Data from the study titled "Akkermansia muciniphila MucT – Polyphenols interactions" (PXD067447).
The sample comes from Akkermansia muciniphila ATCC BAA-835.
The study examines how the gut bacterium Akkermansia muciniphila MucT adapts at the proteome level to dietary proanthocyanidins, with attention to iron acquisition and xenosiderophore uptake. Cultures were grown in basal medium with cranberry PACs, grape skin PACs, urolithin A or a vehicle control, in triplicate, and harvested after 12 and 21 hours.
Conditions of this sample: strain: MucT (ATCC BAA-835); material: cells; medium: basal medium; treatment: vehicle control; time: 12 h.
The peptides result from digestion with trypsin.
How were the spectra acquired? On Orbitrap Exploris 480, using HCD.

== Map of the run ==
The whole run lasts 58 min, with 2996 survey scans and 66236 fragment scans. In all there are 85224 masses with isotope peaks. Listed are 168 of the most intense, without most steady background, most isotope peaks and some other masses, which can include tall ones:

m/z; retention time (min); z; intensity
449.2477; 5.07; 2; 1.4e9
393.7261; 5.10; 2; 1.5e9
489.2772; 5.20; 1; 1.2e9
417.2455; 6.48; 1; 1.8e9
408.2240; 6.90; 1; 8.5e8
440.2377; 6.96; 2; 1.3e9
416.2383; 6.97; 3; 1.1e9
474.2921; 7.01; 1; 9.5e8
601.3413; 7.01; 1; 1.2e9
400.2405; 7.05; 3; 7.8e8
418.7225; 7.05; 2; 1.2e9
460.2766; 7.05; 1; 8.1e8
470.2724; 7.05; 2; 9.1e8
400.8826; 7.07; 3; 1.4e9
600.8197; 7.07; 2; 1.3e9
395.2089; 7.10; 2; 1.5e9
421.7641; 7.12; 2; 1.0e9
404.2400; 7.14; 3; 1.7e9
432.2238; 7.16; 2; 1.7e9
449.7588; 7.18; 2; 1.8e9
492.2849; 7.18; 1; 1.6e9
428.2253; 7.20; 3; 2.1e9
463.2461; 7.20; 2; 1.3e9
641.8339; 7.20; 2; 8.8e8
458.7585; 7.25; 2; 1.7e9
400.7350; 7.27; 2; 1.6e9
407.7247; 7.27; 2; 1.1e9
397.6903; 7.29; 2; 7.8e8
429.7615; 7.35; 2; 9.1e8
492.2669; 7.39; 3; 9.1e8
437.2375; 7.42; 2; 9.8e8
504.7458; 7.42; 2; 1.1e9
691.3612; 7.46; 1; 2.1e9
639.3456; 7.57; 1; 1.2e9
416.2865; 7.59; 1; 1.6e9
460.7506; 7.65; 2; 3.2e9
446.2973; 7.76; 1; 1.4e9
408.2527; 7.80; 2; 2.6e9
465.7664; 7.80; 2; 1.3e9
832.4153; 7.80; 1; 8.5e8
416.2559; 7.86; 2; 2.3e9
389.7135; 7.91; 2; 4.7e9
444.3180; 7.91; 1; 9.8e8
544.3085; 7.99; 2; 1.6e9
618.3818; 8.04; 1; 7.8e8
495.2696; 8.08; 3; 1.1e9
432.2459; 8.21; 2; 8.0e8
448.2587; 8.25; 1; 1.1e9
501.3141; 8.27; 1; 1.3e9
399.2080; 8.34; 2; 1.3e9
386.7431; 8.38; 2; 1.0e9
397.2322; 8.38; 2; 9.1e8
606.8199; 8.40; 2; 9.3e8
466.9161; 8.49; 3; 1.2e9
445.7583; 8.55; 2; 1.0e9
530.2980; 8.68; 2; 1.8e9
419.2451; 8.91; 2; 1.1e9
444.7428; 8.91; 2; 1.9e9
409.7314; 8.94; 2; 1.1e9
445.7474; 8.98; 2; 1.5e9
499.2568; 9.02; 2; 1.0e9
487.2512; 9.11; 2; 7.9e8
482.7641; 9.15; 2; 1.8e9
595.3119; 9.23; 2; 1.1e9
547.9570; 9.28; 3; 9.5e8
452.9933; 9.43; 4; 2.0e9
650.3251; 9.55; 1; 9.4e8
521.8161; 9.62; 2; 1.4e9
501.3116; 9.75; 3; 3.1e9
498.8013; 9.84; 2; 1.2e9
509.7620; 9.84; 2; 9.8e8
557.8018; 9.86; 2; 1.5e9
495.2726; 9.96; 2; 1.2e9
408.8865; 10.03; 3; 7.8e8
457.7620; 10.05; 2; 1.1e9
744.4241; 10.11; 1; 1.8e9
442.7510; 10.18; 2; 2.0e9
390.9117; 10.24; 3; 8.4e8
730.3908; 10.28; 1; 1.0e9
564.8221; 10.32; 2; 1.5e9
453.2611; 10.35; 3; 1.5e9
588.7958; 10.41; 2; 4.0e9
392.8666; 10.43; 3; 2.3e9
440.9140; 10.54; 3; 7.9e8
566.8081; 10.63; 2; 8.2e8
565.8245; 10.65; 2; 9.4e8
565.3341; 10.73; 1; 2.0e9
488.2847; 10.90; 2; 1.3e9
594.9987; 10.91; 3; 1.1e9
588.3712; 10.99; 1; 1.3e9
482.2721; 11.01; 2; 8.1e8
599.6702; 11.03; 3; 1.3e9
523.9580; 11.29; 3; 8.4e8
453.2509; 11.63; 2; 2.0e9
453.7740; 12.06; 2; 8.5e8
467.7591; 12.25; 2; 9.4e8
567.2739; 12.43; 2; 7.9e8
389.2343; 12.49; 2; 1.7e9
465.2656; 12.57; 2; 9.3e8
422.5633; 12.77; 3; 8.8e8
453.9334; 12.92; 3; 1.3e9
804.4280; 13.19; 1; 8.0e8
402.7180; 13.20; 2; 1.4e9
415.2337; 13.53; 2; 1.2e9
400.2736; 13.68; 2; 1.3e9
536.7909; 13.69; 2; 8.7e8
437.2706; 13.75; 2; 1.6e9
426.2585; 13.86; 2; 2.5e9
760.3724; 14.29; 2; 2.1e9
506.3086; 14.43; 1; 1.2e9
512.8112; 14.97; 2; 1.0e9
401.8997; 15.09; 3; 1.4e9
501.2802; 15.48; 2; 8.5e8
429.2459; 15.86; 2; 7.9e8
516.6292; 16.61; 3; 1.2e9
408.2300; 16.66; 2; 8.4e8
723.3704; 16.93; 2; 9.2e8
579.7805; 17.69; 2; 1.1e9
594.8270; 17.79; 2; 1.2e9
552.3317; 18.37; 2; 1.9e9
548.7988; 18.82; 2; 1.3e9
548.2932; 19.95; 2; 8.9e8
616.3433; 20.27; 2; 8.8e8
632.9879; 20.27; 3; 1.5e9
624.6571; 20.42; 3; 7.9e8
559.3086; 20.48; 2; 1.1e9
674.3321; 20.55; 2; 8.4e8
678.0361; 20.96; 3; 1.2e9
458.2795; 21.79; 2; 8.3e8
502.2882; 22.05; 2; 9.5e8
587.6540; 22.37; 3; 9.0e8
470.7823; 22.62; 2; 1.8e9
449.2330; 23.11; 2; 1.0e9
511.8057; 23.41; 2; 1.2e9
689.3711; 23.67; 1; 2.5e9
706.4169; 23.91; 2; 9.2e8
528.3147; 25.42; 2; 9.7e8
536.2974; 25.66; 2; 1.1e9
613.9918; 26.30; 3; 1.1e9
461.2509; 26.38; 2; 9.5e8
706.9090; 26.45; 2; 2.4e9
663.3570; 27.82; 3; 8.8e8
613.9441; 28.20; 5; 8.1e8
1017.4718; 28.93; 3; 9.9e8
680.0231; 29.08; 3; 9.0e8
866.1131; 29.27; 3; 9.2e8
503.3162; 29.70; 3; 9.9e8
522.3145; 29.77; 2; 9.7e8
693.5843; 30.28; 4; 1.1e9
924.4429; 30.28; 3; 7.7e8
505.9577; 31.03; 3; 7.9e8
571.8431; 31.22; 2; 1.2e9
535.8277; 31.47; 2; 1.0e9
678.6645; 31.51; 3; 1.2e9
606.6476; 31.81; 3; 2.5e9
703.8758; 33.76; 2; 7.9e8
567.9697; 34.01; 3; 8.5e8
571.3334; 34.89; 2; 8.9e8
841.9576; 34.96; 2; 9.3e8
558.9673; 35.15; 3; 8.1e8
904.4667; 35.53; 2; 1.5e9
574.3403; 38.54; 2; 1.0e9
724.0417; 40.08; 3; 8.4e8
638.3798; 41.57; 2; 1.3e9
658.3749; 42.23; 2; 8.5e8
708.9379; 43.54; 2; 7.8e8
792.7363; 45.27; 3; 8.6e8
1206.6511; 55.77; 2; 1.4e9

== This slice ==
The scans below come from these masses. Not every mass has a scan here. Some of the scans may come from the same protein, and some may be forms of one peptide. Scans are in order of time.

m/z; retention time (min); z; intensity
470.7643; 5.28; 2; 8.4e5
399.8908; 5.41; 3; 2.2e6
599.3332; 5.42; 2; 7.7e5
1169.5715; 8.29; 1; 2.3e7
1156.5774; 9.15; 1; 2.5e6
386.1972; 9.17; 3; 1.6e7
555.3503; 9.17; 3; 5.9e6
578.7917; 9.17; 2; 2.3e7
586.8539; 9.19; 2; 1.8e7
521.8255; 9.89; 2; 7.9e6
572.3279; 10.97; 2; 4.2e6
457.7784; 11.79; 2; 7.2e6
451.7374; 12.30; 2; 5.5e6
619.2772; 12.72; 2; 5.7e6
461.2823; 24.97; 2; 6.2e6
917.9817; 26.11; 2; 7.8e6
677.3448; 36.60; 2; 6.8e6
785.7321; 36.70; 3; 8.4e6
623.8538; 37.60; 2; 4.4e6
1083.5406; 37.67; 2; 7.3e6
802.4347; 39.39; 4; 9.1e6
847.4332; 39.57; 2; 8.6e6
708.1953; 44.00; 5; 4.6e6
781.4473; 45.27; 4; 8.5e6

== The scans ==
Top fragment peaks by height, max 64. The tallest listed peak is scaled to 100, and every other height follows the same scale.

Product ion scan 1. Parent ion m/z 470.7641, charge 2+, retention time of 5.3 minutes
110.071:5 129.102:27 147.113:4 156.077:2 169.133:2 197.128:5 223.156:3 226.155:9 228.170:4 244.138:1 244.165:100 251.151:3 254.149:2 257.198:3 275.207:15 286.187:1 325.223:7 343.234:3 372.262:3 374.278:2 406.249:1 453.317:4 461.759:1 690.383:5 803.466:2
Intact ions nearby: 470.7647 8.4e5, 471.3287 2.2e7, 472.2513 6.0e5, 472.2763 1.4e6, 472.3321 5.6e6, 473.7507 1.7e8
Explained peaks:
147.113,y1+
690.383,y6+
803.466,y7+
251.151,b2+
129.102,y1-H2O+
223.156,a2+
461.759,p-H2O++
110.071,imm. H
Putative IDs:
1. HLASKQEK | 90%
Source protein: Sel1 domain protein repeat-containing protein (Amuc_1450, B2UKZ9)

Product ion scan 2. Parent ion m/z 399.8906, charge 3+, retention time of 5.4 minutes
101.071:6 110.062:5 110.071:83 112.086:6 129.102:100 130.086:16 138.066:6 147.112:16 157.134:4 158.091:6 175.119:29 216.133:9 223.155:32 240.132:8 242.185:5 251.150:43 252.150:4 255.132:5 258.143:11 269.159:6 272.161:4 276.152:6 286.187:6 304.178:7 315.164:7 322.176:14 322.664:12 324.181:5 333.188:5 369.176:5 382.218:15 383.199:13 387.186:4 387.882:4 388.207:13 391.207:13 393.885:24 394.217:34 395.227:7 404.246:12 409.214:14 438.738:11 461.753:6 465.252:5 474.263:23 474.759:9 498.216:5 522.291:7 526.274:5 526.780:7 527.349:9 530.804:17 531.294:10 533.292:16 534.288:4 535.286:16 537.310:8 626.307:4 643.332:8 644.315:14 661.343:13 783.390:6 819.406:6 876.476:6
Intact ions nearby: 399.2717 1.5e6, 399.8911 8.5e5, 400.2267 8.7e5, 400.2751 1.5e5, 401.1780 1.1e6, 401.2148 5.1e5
Explained peaks:
147.112,y1+
276.152,y2+
404.246,y3+
533.292,y4+
661.343,y5+
395.227,y6++
876.476,y7+
438.738,y7++
474.263,y8++
530.804,y9++
251.150,b2+
409.214,b4+
537.310,b5+
269.159,b5++
333.188,b6++
461.753,b8++
526.274,b9++
129.102,y1-H2O+
130.086,y1-NH3+
258.143,y2-H2O+
643.332,y5-H2O+
644.315,y5-NH3+
322.176,y5-H2O++
322.664,y5-NH3++
465.252,y8-H2O++
522.291,y9-NH3++
304.178,b3-H2O+
391.207,b4-H2O+
324.181,b6-H2O++
223.155,a2+
393.885,p-H2O+++
394.217,p-NH3+++
216.133,int(SK)
369.176,int(EKE-H2O)
387.186,int(EKE)
101.071,imm. Q
110.071,imm. H
526.780,b9++ isotope
Putative IDs:
1. HLASKQEKEK | 99%
Source protein: Sel1 domain protein repeat-containing protein (Amuc_1450, B2UKZ9)

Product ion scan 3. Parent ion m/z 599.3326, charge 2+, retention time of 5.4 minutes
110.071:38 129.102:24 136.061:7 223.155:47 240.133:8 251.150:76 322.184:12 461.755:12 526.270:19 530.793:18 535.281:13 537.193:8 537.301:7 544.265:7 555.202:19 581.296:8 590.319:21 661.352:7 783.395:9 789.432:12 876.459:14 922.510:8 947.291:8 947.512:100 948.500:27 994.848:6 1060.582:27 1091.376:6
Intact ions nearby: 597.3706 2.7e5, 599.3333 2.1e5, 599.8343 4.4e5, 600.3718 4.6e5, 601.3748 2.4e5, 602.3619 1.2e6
Same neutral mass as scan 2, in a different charge state and at about the same time. Recurring here: scan 2's b2+, b5+, b8++, b9++, y5+, y7+ and y9++.
Explained peaks:
661.352,y5+
789.432,y6+
876.459,y7+
947.512,y8+
1060.582,y9+
530.793,y9++
251.150,b2+
322.184,b3+
537.301,b5+
922.510,b8+
461.755,b8++
526.270,b9++
129.102,y1-H2O+
223.155,a2+
590.319,p-H2O++
110.071,imm. H
Putative IDs:
1. HLASKQEKEK | 99%
Source protein: Sel1 domain protein repeat-containing protein (Amuc_1450, B2UKZ9)

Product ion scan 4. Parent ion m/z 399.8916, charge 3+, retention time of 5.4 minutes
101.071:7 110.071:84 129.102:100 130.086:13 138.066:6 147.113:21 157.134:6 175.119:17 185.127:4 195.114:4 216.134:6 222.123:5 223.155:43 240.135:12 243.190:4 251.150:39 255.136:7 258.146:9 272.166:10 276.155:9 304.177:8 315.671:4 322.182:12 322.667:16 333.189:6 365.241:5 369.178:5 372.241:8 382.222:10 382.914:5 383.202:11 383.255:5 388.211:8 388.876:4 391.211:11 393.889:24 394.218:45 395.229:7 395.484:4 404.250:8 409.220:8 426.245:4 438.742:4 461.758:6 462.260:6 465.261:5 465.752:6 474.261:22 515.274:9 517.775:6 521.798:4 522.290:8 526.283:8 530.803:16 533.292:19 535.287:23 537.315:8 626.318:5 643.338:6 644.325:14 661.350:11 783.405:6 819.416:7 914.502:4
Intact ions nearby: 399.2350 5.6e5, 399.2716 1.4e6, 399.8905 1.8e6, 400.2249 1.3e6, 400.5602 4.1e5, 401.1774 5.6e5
Same neutral mass as scan 3, in a different charge state and at about the same time. Recurring here: scan 3's b2+, b5+, b8++, b9++, y5+ and y9++.
Explained peaks:
147.113,y1+
276.155,y2+
404.250,y3+
533.292,y4+
661.350,y5+
395.229,y6++
438.742,y7++
474.261,y8++
530.803,y9++
251.150,b2+
409.220,b4+
537.315,b5+
333.189,b6++
461.758,b8++
526.283,b9++
129.102,y1-H2O+
130.086,y1-NH3+
258.146,y2-H2O+
643.338,y5-H2O+
644.325,y5-NH3+
322.667,y5-NH3++
465.752,y8-NH3++
521.798,y9-H2O++
522.290,y9-NH3++
304.177,b3-H2O+
391.211,b4-H2O+
223.155,a2+
393.889,p-H2O+++
394.218,p-NH3+++
157.134,int(LA-CO)
185.127,int(LA)
216.134,int(SK)
101.071,imm. Q
110.071,imm. H
462.260,b8++ isotope
Putative IDs:
1. HLASKQEKEK | 99%
Source protein: Sel1 domain protein repeat-containing protein (Amuc_1450, B2UKZ9)

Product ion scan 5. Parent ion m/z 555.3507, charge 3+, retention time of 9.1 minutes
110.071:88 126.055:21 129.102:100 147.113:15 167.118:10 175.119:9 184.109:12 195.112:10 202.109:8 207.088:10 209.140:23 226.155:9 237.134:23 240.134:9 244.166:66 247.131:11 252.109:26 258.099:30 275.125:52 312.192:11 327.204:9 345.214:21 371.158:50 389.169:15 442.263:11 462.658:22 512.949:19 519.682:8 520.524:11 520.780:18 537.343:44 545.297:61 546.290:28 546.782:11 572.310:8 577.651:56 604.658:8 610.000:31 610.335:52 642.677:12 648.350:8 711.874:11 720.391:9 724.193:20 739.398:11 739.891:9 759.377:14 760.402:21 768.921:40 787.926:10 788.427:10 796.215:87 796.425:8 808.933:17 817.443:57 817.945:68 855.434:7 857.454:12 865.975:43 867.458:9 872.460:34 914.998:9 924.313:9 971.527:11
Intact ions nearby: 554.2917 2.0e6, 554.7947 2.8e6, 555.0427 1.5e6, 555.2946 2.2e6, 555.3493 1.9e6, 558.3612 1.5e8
Explained peaks: -
Putative IDs: no reliable match

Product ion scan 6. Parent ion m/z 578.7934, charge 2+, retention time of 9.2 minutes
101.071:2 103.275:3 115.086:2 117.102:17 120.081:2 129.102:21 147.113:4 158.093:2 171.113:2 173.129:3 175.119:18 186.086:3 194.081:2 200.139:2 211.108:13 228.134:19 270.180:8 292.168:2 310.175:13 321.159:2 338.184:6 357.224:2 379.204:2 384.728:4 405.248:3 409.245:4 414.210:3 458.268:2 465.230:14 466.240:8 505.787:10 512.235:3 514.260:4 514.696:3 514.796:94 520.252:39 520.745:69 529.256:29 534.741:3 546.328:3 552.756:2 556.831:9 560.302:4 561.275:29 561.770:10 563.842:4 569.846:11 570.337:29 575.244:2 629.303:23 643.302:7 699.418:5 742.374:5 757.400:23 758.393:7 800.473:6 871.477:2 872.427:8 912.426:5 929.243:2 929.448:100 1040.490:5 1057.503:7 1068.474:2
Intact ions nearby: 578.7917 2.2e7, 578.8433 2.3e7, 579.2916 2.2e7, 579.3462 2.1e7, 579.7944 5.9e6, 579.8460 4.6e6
Explained peaks:
175.119,y1+
338.184,y2+
466.240,y3+
629.303,y4+
757.400,y5+
379.204,y5++
872.427,y6+
929.448,y7+
465.230,y7++
1057.503,y8+
529.256,y8++
228.134,b2+
158.093,y1-NH3+
321.159,y2-NH3+
912.426,y7-NH3+
1040.490,y8-NH3+
520.252,y8-H2O++
520.745,y8-NH3++
211.108,b2-NH3+
200.139,a2+
186.086,int(QG)
292.168,int(KY)
101.071,imm. Q
Putative IDs:
1. VQGDKYQYR | 99%
Source protein: Uncharacterized protein (Amuc_1988, B2UNT3)

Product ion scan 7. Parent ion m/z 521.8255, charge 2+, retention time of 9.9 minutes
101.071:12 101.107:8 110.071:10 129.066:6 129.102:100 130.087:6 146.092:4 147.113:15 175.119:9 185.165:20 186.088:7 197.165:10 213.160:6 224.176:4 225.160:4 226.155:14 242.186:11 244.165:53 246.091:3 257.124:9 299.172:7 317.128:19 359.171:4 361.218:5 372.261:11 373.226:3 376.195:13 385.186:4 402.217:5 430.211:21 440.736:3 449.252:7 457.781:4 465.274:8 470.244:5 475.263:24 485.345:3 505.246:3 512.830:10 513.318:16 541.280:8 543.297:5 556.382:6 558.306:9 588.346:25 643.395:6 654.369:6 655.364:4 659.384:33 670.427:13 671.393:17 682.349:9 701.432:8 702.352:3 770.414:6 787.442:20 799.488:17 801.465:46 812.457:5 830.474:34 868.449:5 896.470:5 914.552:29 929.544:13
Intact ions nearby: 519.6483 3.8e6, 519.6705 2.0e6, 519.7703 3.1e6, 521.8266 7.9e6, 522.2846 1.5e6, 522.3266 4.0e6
Explained peaks:
147.113,y1+
244.165,y2+
372.261,y3+
485.345,y4+
556.382,y5+
670.427,y6+
801.465,y7+
914.552,y8+
457.781,y8++
242.186,b2+
373.226,b3+
558.306,b5+
671.393,b6+
799.488,b7+
129.102,y1-H2O+
130.087,y1-NH3+
226.155,y2-H2O+
224.176,b2-H2O+
225.160,b2-NH3+
470.244,b4-NH3+
541.280,b5-NH3+
654.369,b6-NH3+
101.107,a1+
643.395,a6+
299.172,int(NAL)
317.128,int(MNA)
430.211,int(LMNA)
Putative IDs:
1. KLMNALKPK | 99%
Source protein: Uncharacterized protein (Amuc_1988, B2UNT3)

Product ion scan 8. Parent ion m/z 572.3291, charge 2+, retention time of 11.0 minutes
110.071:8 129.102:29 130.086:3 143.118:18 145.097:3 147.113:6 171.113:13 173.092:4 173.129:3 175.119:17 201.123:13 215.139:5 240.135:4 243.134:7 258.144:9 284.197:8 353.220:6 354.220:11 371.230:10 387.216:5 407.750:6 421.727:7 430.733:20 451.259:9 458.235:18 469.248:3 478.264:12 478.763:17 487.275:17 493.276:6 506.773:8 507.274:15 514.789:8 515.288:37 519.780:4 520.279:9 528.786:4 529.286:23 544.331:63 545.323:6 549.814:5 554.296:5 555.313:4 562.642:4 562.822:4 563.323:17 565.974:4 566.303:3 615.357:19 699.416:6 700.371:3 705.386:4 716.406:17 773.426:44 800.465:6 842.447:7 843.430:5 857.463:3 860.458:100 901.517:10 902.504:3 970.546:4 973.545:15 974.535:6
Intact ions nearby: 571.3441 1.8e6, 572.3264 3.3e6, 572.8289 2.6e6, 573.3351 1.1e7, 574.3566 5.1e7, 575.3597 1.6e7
Explained peaks:
175.119,y1+
615.357,y6+
716.406,y7+
773.426,y8+
387.216,y8++
860.458,y9+
430.733,y9++
973.545,y10+
487.275,y10++
171.113,b2+
284.197,b3+
371.230,b4+
842.447,y9-H2O+
843.430,y9-NH3+
421.727,y9-H2O++
478.264,y10-H2O++
478.763,y10-NH3++
353.220,b4-H2O+
143.118,a2+
563.323,p-H2O++
145.097,int(TA-CO)
173.092,int(TA)
173.129,int(IS-CO)
201.123,int(IS)
240.135,int(ISG-H2O)
258.144,int(ISG)
Putative IDs:
1. GLISGTAPSGKR | 99%
Source protein: Alpha-galactosidase (Amuc_1187, B2URC7)

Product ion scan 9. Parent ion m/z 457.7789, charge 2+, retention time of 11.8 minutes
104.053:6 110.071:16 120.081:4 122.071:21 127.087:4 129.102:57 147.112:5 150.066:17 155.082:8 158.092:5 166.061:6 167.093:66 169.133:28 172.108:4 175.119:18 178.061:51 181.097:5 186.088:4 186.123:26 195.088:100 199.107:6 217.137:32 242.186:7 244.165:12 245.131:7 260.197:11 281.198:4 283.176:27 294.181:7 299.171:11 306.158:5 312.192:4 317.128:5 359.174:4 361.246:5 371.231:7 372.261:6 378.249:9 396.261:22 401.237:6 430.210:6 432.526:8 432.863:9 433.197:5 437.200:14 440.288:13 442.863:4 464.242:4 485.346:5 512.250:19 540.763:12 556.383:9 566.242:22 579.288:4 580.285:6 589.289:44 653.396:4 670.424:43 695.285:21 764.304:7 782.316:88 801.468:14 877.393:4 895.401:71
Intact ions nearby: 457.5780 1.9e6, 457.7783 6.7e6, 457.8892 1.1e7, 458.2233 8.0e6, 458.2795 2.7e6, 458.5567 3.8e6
Relative to scan 7, the neutral mass is about 128.09 Da lighter. The peaks in common include scan 7's y1+, y2+, y3+, y4+, y5+, y6+ and y7+. Moved by the same mass: that scan's b3+ to 245.131 (b2+ here), b5+ to 430.210 (b4+ here).
Explained peaks:
147.112,y1+
244.165,y2+
372.261,y3+
485.346,y4+
556.383,y5+
670.424,y6+
801.468,y7+
401.237,y7++
245.131,b2+
359.174,b3+
430.210,b4+
129.102,y1-H2O+
653.396,y6-NH3+
217.137,a2+
104.053,imm. M
Putative IDs:
1. LMNALKPK | 90%
Source protein: Uncharacterized protein (Amuc_1988, B2UNT3)
Likely interfering peptide: GHPGKLSEEMMR, charge 3, m/z 457.89; its peaks: y1+ 175.119, b2+ 195.088, y2+ 306.158, y3+ 437.200, y4+ 566.242, y5+ 695.285, y6+ 782.316, y7+ 895.401

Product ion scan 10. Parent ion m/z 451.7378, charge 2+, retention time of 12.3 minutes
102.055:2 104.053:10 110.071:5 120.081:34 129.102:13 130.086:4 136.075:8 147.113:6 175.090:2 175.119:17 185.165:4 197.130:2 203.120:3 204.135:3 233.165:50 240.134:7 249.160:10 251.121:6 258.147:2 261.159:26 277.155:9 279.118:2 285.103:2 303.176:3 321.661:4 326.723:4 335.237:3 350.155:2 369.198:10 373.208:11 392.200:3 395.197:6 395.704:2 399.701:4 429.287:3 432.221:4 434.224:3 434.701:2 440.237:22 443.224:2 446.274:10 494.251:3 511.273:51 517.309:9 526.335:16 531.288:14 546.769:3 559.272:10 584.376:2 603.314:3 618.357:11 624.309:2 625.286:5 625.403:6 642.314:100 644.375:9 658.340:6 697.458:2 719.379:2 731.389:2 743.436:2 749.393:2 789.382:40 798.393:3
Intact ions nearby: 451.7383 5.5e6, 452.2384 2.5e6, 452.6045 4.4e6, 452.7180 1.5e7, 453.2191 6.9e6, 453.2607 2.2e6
Explained peaks:
175.119,y1+
369.198,y3+
440.237,y4+
511.273,y5+
642.314,y6+
321.661,y6++
789.382,y7+
395.197,y7++
261.159,b2+
392.200,b3+
494.251,y5-NH3+
625.286,y6-NH3+
233.165,a2+
443.224,p-NH3++
251.121,int(FM-CO)
279.118,int(FM)
350.155,int(FMA)
104.053,imm. M
110.071,imm. H
120.081,imm. F
Putative IDs:
1. IFMAAGHR | 99%
Source protein: Uncharacterized protein (Amuc_1988, B2UNT3)
Likely interfering peptide: GTVIVEGAR, charge 2, m/z 451.26; its peaks: b3+ 258.147, y3+ 303.176, y4+ 432.221, y5+ 531.288, y6+ 644.375, y7+ 743.436

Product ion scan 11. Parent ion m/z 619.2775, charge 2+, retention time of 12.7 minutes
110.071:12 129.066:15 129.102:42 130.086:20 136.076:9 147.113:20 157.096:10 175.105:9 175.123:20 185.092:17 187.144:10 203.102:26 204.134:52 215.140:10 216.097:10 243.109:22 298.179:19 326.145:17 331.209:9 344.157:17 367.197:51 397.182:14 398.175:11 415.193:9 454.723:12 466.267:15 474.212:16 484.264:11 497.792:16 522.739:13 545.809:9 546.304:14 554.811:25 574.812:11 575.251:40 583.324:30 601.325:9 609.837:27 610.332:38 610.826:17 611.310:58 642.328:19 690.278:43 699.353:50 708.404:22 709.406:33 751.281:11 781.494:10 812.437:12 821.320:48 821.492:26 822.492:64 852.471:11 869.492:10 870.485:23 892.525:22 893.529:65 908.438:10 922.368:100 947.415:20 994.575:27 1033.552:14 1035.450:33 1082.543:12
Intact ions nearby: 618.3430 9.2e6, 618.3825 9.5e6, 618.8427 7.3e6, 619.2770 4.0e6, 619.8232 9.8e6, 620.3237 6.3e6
Explained peaks:
575.251,y5+
690.278,y6+
821.320,y7+
922.368,y8+
1035.450,y9+
203.102,b2+
185.092,b2-H2O+
298.179,b3-H2O+
175.105,a2+
Putative IDs:
1. TTITMDGNNDR | 99%
Source protein: Uncharacterized protein (Amuc_1988, B2UNT3)
Likely interfering peptide: AGNTALNKVYGK, charge 2, m/z 618.34; its peaks: b2+ 129.066, y1+ 147.113, y2+ 204.134, b3+ 243.109, b4+ 344.157, y3+ 367.197, b5+ 415.193, y4+ 466.267, y6+ 708.404, y7+ 821.492, y8+ 892.525

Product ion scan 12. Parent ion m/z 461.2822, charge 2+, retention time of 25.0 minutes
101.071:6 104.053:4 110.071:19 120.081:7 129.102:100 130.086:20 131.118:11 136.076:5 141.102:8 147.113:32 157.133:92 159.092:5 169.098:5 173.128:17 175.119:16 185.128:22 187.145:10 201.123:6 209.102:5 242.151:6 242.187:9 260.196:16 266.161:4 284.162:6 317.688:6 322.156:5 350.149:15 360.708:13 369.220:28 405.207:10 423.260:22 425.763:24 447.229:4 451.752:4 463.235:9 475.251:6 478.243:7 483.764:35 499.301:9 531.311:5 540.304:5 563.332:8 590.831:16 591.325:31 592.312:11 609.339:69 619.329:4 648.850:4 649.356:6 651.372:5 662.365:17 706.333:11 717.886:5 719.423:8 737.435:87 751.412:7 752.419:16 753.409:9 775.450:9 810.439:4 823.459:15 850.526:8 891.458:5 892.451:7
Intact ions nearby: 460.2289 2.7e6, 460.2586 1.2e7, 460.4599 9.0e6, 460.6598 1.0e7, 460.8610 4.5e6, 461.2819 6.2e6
Explained peaks:
147.113,y1+
260.196,y2+
423.260,y3+
609.339,y4+
737.435,y5+
369.220,y5++
850.526,y6+
425.763,y6++
185.128,b2+
499.301,b4+
662.365,b5+
775.450,b6+
129.102,y1-H2O+
130.086,y1-NH3+
242.187,y2-H2O+
591.325,y4-H2O+
592.312,y4-NH3+
360.708,y5-NH3++
157.133,a2+
322.156,int(WY-CO)
350.149,int(WY)
463.235,int(WYL)
478.243,int(KWY)
136.076,imm. Y
159.092,imm. W
Putative IDs:
1. ALKWYLK | 99%
Source protein: Sel1 domain protein repeat-containing protein (Amuc_1450, B2UKZ9)

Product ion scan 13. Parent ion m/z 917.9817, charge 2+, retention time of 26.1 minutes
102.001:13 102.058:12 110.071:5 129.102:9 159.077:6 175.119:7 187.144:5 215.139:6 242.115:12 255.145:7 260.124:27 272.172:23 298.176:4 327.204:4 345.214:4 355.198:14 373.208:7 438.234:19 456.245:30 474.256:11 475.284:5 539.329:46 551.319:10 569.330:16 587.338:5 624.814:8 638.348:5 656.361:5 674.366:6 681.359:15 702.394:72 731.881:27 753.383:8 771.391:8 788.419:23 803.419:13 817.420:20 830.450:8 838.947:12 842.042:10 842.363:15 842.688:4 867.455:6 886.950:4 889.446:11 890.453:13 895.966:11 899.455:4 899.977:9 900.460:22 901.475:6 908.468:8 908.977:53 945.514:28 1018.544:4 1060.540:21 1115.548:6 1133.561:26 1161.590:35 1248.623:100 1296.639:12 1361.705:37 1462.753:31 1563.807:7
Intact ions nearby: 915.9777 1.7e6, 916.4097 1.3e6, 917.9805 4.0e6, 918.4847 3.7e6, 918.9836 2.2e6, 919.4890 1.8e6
Explained peaks:
175.119,y1+
272.172,y2+
539.329,y5+
702.394,y6+
817.420,y7+
945.514,y8+
1060.540,y9+
1161.590,y10+
1248.623,y11+
624.814,y11++
1361.705,y12+
681.359,y12++
1462.753,y13+
731.881,y13++
788.419,y14++
838.947,y15++
867.455,y16++
159.077,b2+
260.124,b3+
373.208,b4+
474.256,b5+
587.338,b6+
674.366,b7+
890.453,b9+
1018.544,b10+
1133.561,b11+
1296.639,b12+
255.145,y2-NH3+
242.115,b3-H2O+
355.198,b4-H2O+
456.245,b5-H2O+
569.330,b6-H2O+
656.361,b7-H2O+
1115.548,b11-H2O+
345.214,a4+
908.977,p-H2O++
187.144,int(TL-CO)
215.139,int(TL)
Putative IDs:
1. TGTLTLSTDKDYPGIPR | 99%
Source protein: Uncharacterized protein (Amuc_1988, B2UNT3)

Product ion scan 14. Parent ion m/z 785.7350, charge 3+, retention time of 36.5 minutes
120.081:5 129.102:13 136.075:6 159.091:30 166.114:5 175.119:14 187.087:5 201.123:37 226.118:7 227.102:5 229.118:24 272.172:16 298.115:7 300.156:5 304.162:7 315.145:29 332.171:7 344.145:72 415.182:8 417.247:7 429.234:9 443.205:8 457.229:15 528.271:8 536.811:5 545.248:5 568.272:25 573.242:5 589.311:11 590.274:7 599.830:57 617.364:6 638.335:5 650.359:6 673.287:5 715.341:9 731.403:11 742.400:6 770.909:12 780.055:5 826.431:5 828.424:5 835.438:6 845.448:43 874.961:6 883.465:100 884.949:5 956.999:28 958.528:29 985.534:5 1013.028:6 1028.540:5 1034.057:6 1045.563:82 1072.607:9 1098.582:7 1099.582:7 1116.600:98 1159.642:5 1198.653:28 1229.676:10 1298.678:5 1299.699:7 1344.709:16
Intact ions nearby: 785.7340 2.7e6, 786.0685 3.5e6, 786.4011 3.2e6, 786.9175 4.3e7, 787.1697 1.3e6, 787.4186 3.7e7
Explained peaks:
175.119,y1+
166.114,y2++
1198.653,y11+
599.830,y11++
742.400,y14++
770.909,y15++
883.465,y17++
956.999,y18++
315.145,b3+
443.205,b4+
590.274,b5+
826.431,y16-NH3++
874.961,y17-NH3++
573.242,b5-NH3+
780.055,p-NH3+++
300.156,int(EAV)
568.272,int(PQGGID)
120.081,imm. F
159.091,imm. W
Putative IDs:
1. GAWQFPQGGIDPGETALEAVRR | 90%
Source protein: NUDIX hydrolase (Amuc_2021, B2UP60)

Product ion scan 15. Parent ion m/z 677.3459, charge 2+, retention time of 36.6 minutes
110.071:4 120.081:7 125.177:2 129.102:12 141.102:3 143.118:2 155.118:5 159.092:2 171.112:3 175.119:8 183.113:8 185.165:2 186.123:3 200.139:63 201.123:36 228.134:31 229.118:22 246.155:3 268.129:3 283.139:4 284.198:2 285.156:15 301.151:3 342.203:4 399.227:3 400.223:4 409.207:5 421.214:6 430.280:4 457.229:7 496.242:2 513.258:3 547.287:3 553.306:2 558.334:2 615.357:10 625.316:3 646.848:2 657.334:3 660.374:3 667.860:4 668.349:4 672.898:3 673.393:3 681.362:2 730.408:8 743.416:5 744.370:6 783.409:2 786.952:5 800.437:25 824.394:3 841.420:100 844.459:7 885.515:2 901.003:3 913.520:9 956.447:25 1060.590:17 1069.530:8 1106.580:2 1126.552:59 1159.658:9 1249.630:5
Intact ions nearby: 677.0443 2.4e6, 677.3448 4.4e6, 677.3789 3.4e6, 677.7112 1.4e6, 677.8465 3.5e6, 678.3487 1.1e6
Explained peaks:
175.119,y1+
657.334,y5+
744.370,y6+
841.420,y7+
421.214,y7++
956.447,y8+
1069.530,y9+
1126.552,y10+
228.134,b2+
285.156,b3+
824.394,y7-NH3+
268.129,b3-NH3+
496.242,b5-NH3+
200.139,a2+
143.118,int(IG-CO)
171.112,int(IG)
201.123,int(LD-CO)
229.118,int(LD)
284.198,int(IGL)
399.227,int(IGLD)
120.081,imm. F
Putative IDs:
1. NIGLDPSSFTFR | 99%
Source protein: Uncharacterized protein (Amuc_1988, B2UNT3)

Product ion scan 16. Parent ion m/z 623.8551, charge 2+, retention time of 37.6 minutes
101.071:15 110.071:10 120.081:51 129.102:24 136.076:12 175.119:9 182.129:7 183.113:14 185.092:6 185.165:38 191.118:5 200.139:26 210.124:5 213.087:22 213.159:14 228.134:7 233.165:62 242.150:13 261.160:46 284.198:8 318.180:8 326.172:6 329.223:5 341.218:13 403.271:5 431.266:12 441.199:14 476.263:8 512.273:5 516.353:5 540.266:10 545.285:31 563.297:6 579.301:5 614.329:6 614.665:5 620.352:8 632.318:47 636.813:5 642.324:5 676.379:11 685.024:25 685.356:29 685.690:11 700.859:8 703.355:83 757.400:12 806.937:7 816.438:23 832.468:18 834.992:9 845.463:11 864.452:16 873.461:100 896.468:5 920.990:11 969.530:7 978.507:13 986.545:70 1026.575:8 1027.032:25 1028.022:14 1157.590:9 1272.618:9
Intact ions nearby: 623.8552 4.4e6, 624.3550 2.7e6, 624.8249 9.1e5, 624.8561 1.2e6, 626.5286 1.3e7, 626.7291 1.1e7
Explained peaks:
175.119,y1+
545.285,y5+
632.318,y6+
703.355,y7+
816.438,y8+
873.461,y9+
986.545,y10+
261.160,b2+
431.266,b4+
233.165,a2+
403.271,a4+
185.092,int(SP)
242.150,int(GLA)
284.198,int(LLG)
120.081,imm. F
Putative IDs:
1. FLLGLASPAAMR | 99%
Source protein: DNA 3'-5' helicase (Amuc_1075, B2UR16)
Likely interfering peptide: VLQVPDIDVLKDMGHGVLMERK, charge 4, m/z 623.84; its peaks: b2+ 213.159, b3+ 341.218, y4+ 563.297, y5+ 676.379, y7+ 832.468, y8+ 969.530, y10+ 1157.590, y11+ 1272.618

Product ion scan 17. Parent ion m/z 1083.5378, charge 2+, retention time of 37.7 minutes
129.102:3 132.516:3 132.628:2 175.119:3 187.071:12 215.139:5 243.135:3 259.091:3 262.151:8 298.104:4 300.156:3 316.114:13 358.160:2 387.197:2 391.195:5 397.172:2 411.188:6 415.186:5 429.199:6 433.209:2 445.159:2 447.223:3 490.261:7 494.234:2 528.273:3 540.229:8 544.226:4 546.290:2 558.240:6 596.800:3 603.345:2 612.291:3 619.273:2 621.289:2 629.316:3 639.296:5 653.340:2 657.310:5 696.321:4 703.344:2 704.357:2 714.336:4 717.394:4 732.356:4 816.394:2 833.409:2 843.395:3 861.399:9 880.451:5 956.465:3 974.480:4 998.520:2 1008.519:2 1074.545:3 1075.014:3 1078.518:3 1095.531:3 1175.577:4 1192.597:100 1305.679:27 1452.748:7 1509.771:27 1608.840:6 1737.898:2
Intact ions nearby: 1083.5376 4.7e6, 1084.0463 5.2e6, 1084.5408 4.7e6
Explained peaks:
175.119,y1+
262.151,y2+
391.195,y3+
490.261,y4+
603.345,y5+
717.394,y6+
880.451,y7+
1008.519,y8+
1095.531,y9+
1192.597,y10+
596.800,y10++
1305.679,y11+
653.340,y11++
1452.748,y12+
1509.771,y13+
1608.840,y14+
1737.898,y15+
243.135,b2+
300.156,b3+
429.199,b4+
558.240,b5+
657.310,b6+
714.336,b7+
861.399,b8+
974.480,b9+
1078.518,y9-NH3+
1175.577,y10-NH3+
411.188,b4-H2O+
540.229,b5-H2O+
639.296,b6-H2O+
696.321,b7-H2O+
843.395,b8-H2O+
956.465,b9-H2O+
215.139,a2+
629.316,a6+
833.409,a8+
1074.545,p-H2O++
1075.014,p-NH3++
187.071,int(GE)
259.091,int(EE)
298.104,int(GEE-H2O)
316.114,int(GEE)
358.160,int(EEV)
415.186,int(GEEV)
433.209,int(EVGF)
703.344,int(PSQYNI)
Putative IDs:
1. EIGEEVGFLPSQYNIVESR | 99%
Source protein: NUDIX hydrolase (Amuc_2021, B2UP60)

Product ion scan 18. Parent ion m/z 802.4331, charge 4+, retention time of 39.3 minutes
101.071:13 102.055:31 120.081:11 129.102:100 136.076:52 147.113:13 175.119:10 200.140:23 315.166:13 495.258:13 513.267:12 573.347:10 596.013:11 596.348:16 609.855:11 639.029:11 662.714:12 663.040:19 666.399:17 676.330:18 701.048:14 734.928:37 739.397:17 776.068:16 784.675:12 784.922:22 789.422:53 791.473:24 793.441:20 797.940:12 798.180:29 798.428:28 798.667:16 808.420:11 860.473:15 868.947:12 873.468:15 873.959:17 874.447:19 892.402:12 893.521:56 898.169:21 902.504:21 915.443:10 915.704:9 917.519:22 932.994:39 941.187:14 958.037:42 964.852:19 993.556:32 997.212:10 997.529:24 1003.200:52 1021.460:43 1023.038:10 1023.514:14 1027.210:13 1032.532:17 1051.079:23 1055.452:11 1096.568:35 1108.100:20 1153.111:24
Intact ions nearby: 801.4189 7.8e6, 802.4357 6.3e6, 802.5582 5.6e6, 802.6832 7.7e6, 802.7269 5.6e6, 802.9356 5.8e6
Explained peaks: -
Putative IDs: not identified

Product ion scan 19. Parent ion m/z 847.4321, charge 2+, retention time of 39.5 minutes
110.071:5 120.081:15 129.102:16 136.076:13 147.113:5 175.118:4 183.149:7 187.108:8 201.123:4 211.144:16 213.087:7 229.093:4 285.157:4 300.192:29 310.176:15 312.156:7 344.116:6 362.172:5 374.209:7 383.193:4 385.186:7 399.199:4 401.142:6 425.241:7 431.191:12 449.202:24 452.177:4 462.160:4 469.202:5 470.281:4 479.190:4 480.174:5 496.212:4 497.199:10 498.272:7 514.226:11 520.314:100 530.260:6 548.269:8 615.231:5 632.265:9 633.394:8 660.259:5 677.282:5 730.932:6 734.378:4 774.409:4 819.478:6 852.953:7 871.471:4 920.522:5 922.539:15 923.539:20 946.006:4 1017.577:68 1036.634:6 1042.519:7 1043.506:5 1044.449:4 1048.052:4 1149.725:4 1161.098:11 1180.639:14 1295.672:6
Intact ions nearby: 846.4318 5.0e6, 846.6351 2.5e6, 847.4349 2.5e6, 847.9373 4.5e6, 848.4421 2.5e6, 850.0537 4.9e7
Explained peaks:
147.113,y1+
310.176,y2+
520.314,y4+
633.394,y5+
819.478,y6+
920.522,y7+
1017.577,y8+
1180.639,y9+
1295.672,y10+
285.157,b3+
399.199,b4+
514.226,b5+
677.282,b6+
129.102,y1-H2O+
496.212,b5-H2O+
497.199,b5-NH3+
660.259,b6-NH3+
1044.449,b9-NH3+
183.149,int(IP-CO)
211.144,int(IP)
229.093,int(NN)
362.172,int(YPT)
374.209,int(PLY)
385.186,int(PTW)
401.142,int(GNND)
498.272,int(PTWI)
136.076,imm. Y
Putative IDs:
1. LGNNDYPTWIPLYK | 99%
Source protein: Uncharacterized protein (Amuc_1988, B2UNT3)

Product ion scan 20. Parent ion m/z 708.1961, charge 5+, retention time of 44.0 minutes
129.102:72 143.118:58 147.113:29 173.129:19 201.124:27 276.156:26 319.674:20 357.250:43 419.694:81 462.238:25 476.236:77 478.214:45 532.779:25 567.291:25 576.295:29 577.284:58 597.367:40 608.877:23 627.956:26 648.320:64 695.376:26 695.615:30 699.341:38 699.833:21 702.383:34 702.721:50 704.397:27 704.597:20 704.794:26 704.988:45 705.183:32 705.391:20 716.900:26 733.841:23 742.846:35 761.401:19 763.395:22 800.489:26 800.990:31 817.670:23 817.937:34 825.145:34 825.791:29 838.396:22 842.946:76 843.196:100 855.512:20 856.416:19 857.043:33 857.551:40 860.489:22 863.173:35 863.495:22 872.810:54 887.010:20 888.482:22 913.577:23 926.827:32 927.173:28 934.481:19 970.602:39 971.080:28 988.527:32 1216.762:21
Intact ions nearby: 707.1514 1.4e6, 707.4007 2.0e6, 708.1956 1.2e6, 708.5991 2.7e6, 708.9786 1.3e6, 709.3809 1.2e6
Explained peaks:
147.113,y1+
357.250,y3+
597.367,y11++
800.489,y14++
857.043,y15++
913.577,y16++
970.602,y17++
825.145,y22+++
838.396,b8+
419.694,b8++
476.236,b9++
532.779,b10++
576.295,b11++
699.341,b13++
742.846,b14++
856.416,b16++
129.102,y1-H2O+
648.320,b6-H2O+
567.291,b11-H2O++
733.841,b14-H2O++
704.597,p-H2O^5
704.794,p-NH3^5
800.990,y14++ isotope
857.551,y15++ isotope
Putative IDs:
1. DGSRLHGDILSMDSLNIILRHPQLGQISLPLK | 90%
Source protein: Uncharacterized protein (Amuc_1988, B2UNT3)

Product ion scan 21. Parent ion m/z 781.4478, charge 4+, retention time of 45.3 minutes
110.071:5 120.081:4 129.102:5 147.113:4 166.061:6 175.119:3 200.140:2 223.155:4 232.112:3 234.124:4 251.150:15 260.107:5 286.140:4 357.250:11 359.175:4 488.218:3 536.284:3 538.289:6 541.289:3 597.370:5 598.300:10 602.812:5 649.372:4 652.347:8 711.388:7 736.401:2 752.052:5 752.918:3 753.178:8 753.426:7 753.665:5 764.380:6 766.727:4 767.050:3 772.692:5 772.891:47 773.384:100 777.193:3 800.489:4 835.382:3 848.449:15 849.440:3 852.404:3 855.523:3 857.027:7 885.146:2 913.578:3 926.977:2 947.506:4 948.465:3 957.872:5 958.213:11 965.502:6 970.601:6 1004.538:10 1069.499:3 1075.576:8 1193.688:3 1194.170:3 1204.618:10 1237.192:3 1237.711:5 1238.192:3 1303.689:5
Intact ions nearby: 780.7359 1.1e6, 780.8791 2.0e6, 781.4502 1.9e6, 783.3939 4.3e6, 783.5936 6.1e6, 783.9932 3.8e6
Explained peaks:
147.113,y1+
357.250,y3+
855.523,y8+
597.370,y11++
800.489,y14++
857.027,y15++
913.578,y16++
970.601,y17++
1193.688,y21++
1237.192,y22++
957.872,y26+++
251.150,b2+
536.284,b5+
649.372,b6+
736.401,b7+
1069.499,b10+
129.102,y1-H2O+
849.440,b8-H2O+
1004.538,b18-H2O++
223.155,a2+
286.140,int(GDI)
110.071,imm. H
958.213,y26+++ isotope
Putative IDs:
1. LHGDILSMDSLNIILRHPQLGQISLPLK with an M+1 precursor | 90%
Source protein: Uncharacterized protein (Amuc_1988, B2UNT3)

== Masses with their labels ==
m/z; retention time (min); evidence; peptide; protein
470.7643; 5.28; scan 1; HLASKQEK; Sel1 domain protein repeat-containing protein (B2UKZ9)
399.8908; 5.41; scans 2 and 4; HLASKQEKEK; Sel1 domain protein repeat-containing protein (B2UKZ9)
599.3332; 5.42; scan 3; HLASKQEKEK; Sel1 domain protein repeat-containing protein (B2UKZ9)
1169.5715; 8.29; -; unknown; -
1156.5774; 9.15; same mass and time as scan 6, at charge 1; VQGDKYQYR; Uncharacterized protein (B2UNT3)
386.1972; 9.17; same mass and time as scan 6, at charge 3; VQGDKYQYR; Uncharacterized protein (B2UNT3)
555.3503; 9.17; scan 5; unknown; -
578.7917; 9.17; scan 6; VQGDKYQYR; Uncharacterized protein (B2UNT3)
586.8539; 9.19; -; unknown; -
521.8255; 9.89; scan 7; KLMNALKPK; Uncharacterized protein (B2UNT3)
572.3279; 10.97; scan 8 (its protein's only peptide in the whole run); GLISGTAPSGKR; Alpha-galactosidase (B2URC7) (rests on one peptide)
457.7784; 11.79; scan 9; LMNALKPK; Uncharacterized protein (B2UNT3)
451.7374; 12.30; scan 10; IFMAAGHR; Uncharacterized protein (B2UNT3)
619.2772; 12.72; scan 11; TTITMDGNNDR; Uncharacterized protein (B2UNT3)
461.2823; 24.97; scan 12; ALKWYLK; Sel1 domain protein repeat-containing protein (B2UKZ9)
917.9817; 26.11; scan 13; TGTLTLSTDKDYPGIPR; Uncharacterized protein (B2UNT3)
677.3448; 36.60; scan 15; NIGLDPSSFTFR; Uncharacterized protein (B2UNT3)
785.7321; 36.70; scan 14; GAWQFPQGGIDPGETALEAVRR; NUDIX hydrolase (B2UP60)
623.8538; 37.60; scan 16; FLLGLASPAAMR; DNA 3'-5' helicase (B2UR16)
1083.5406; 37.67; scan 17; EIGEEVGFLPSQYNIVESR; NUDIX hydrolase (B2UP60)
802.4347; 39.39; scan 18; unknown; -
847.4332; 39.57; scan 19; LGNNDYPTWIPLYK; Uncharacterized protein (B2UNT3)
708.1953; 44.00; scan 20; DGSRLHGDILSMDSLNIILRHPQLGQISLPLK; Uncharacterized protein (B2UNT3)
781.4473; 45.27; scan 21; LHGDILSMDSLNIILRHPQLGQISLPLK with an M+1 precursor; Uncharacterized protein (B2UNT3)

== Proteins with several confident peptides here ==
- Scans 1, 2, 3, 4 and 12: 3 peptides of Sel1 domain protein repeat-containing protein (Amuc_1450, B2UKZ9). These scans cover residues 308-314 and 365-374 of its 380 residues.
- Scans 6, 7, 9, 10, 11, 13, 15, 19, 20 and 21: 10 peptides of Uncharacterized protein (Amuc_1988, B2UNT3). These scans cover residues 84-91, 164-218, 380-396 and 431-462 of its 480 residues.
- Scans 14 and 17: 2 peptides of NUDIX hydrolase (Amuc_2021, B2UP60). These scans cover residues 30-70 of its 158 residues.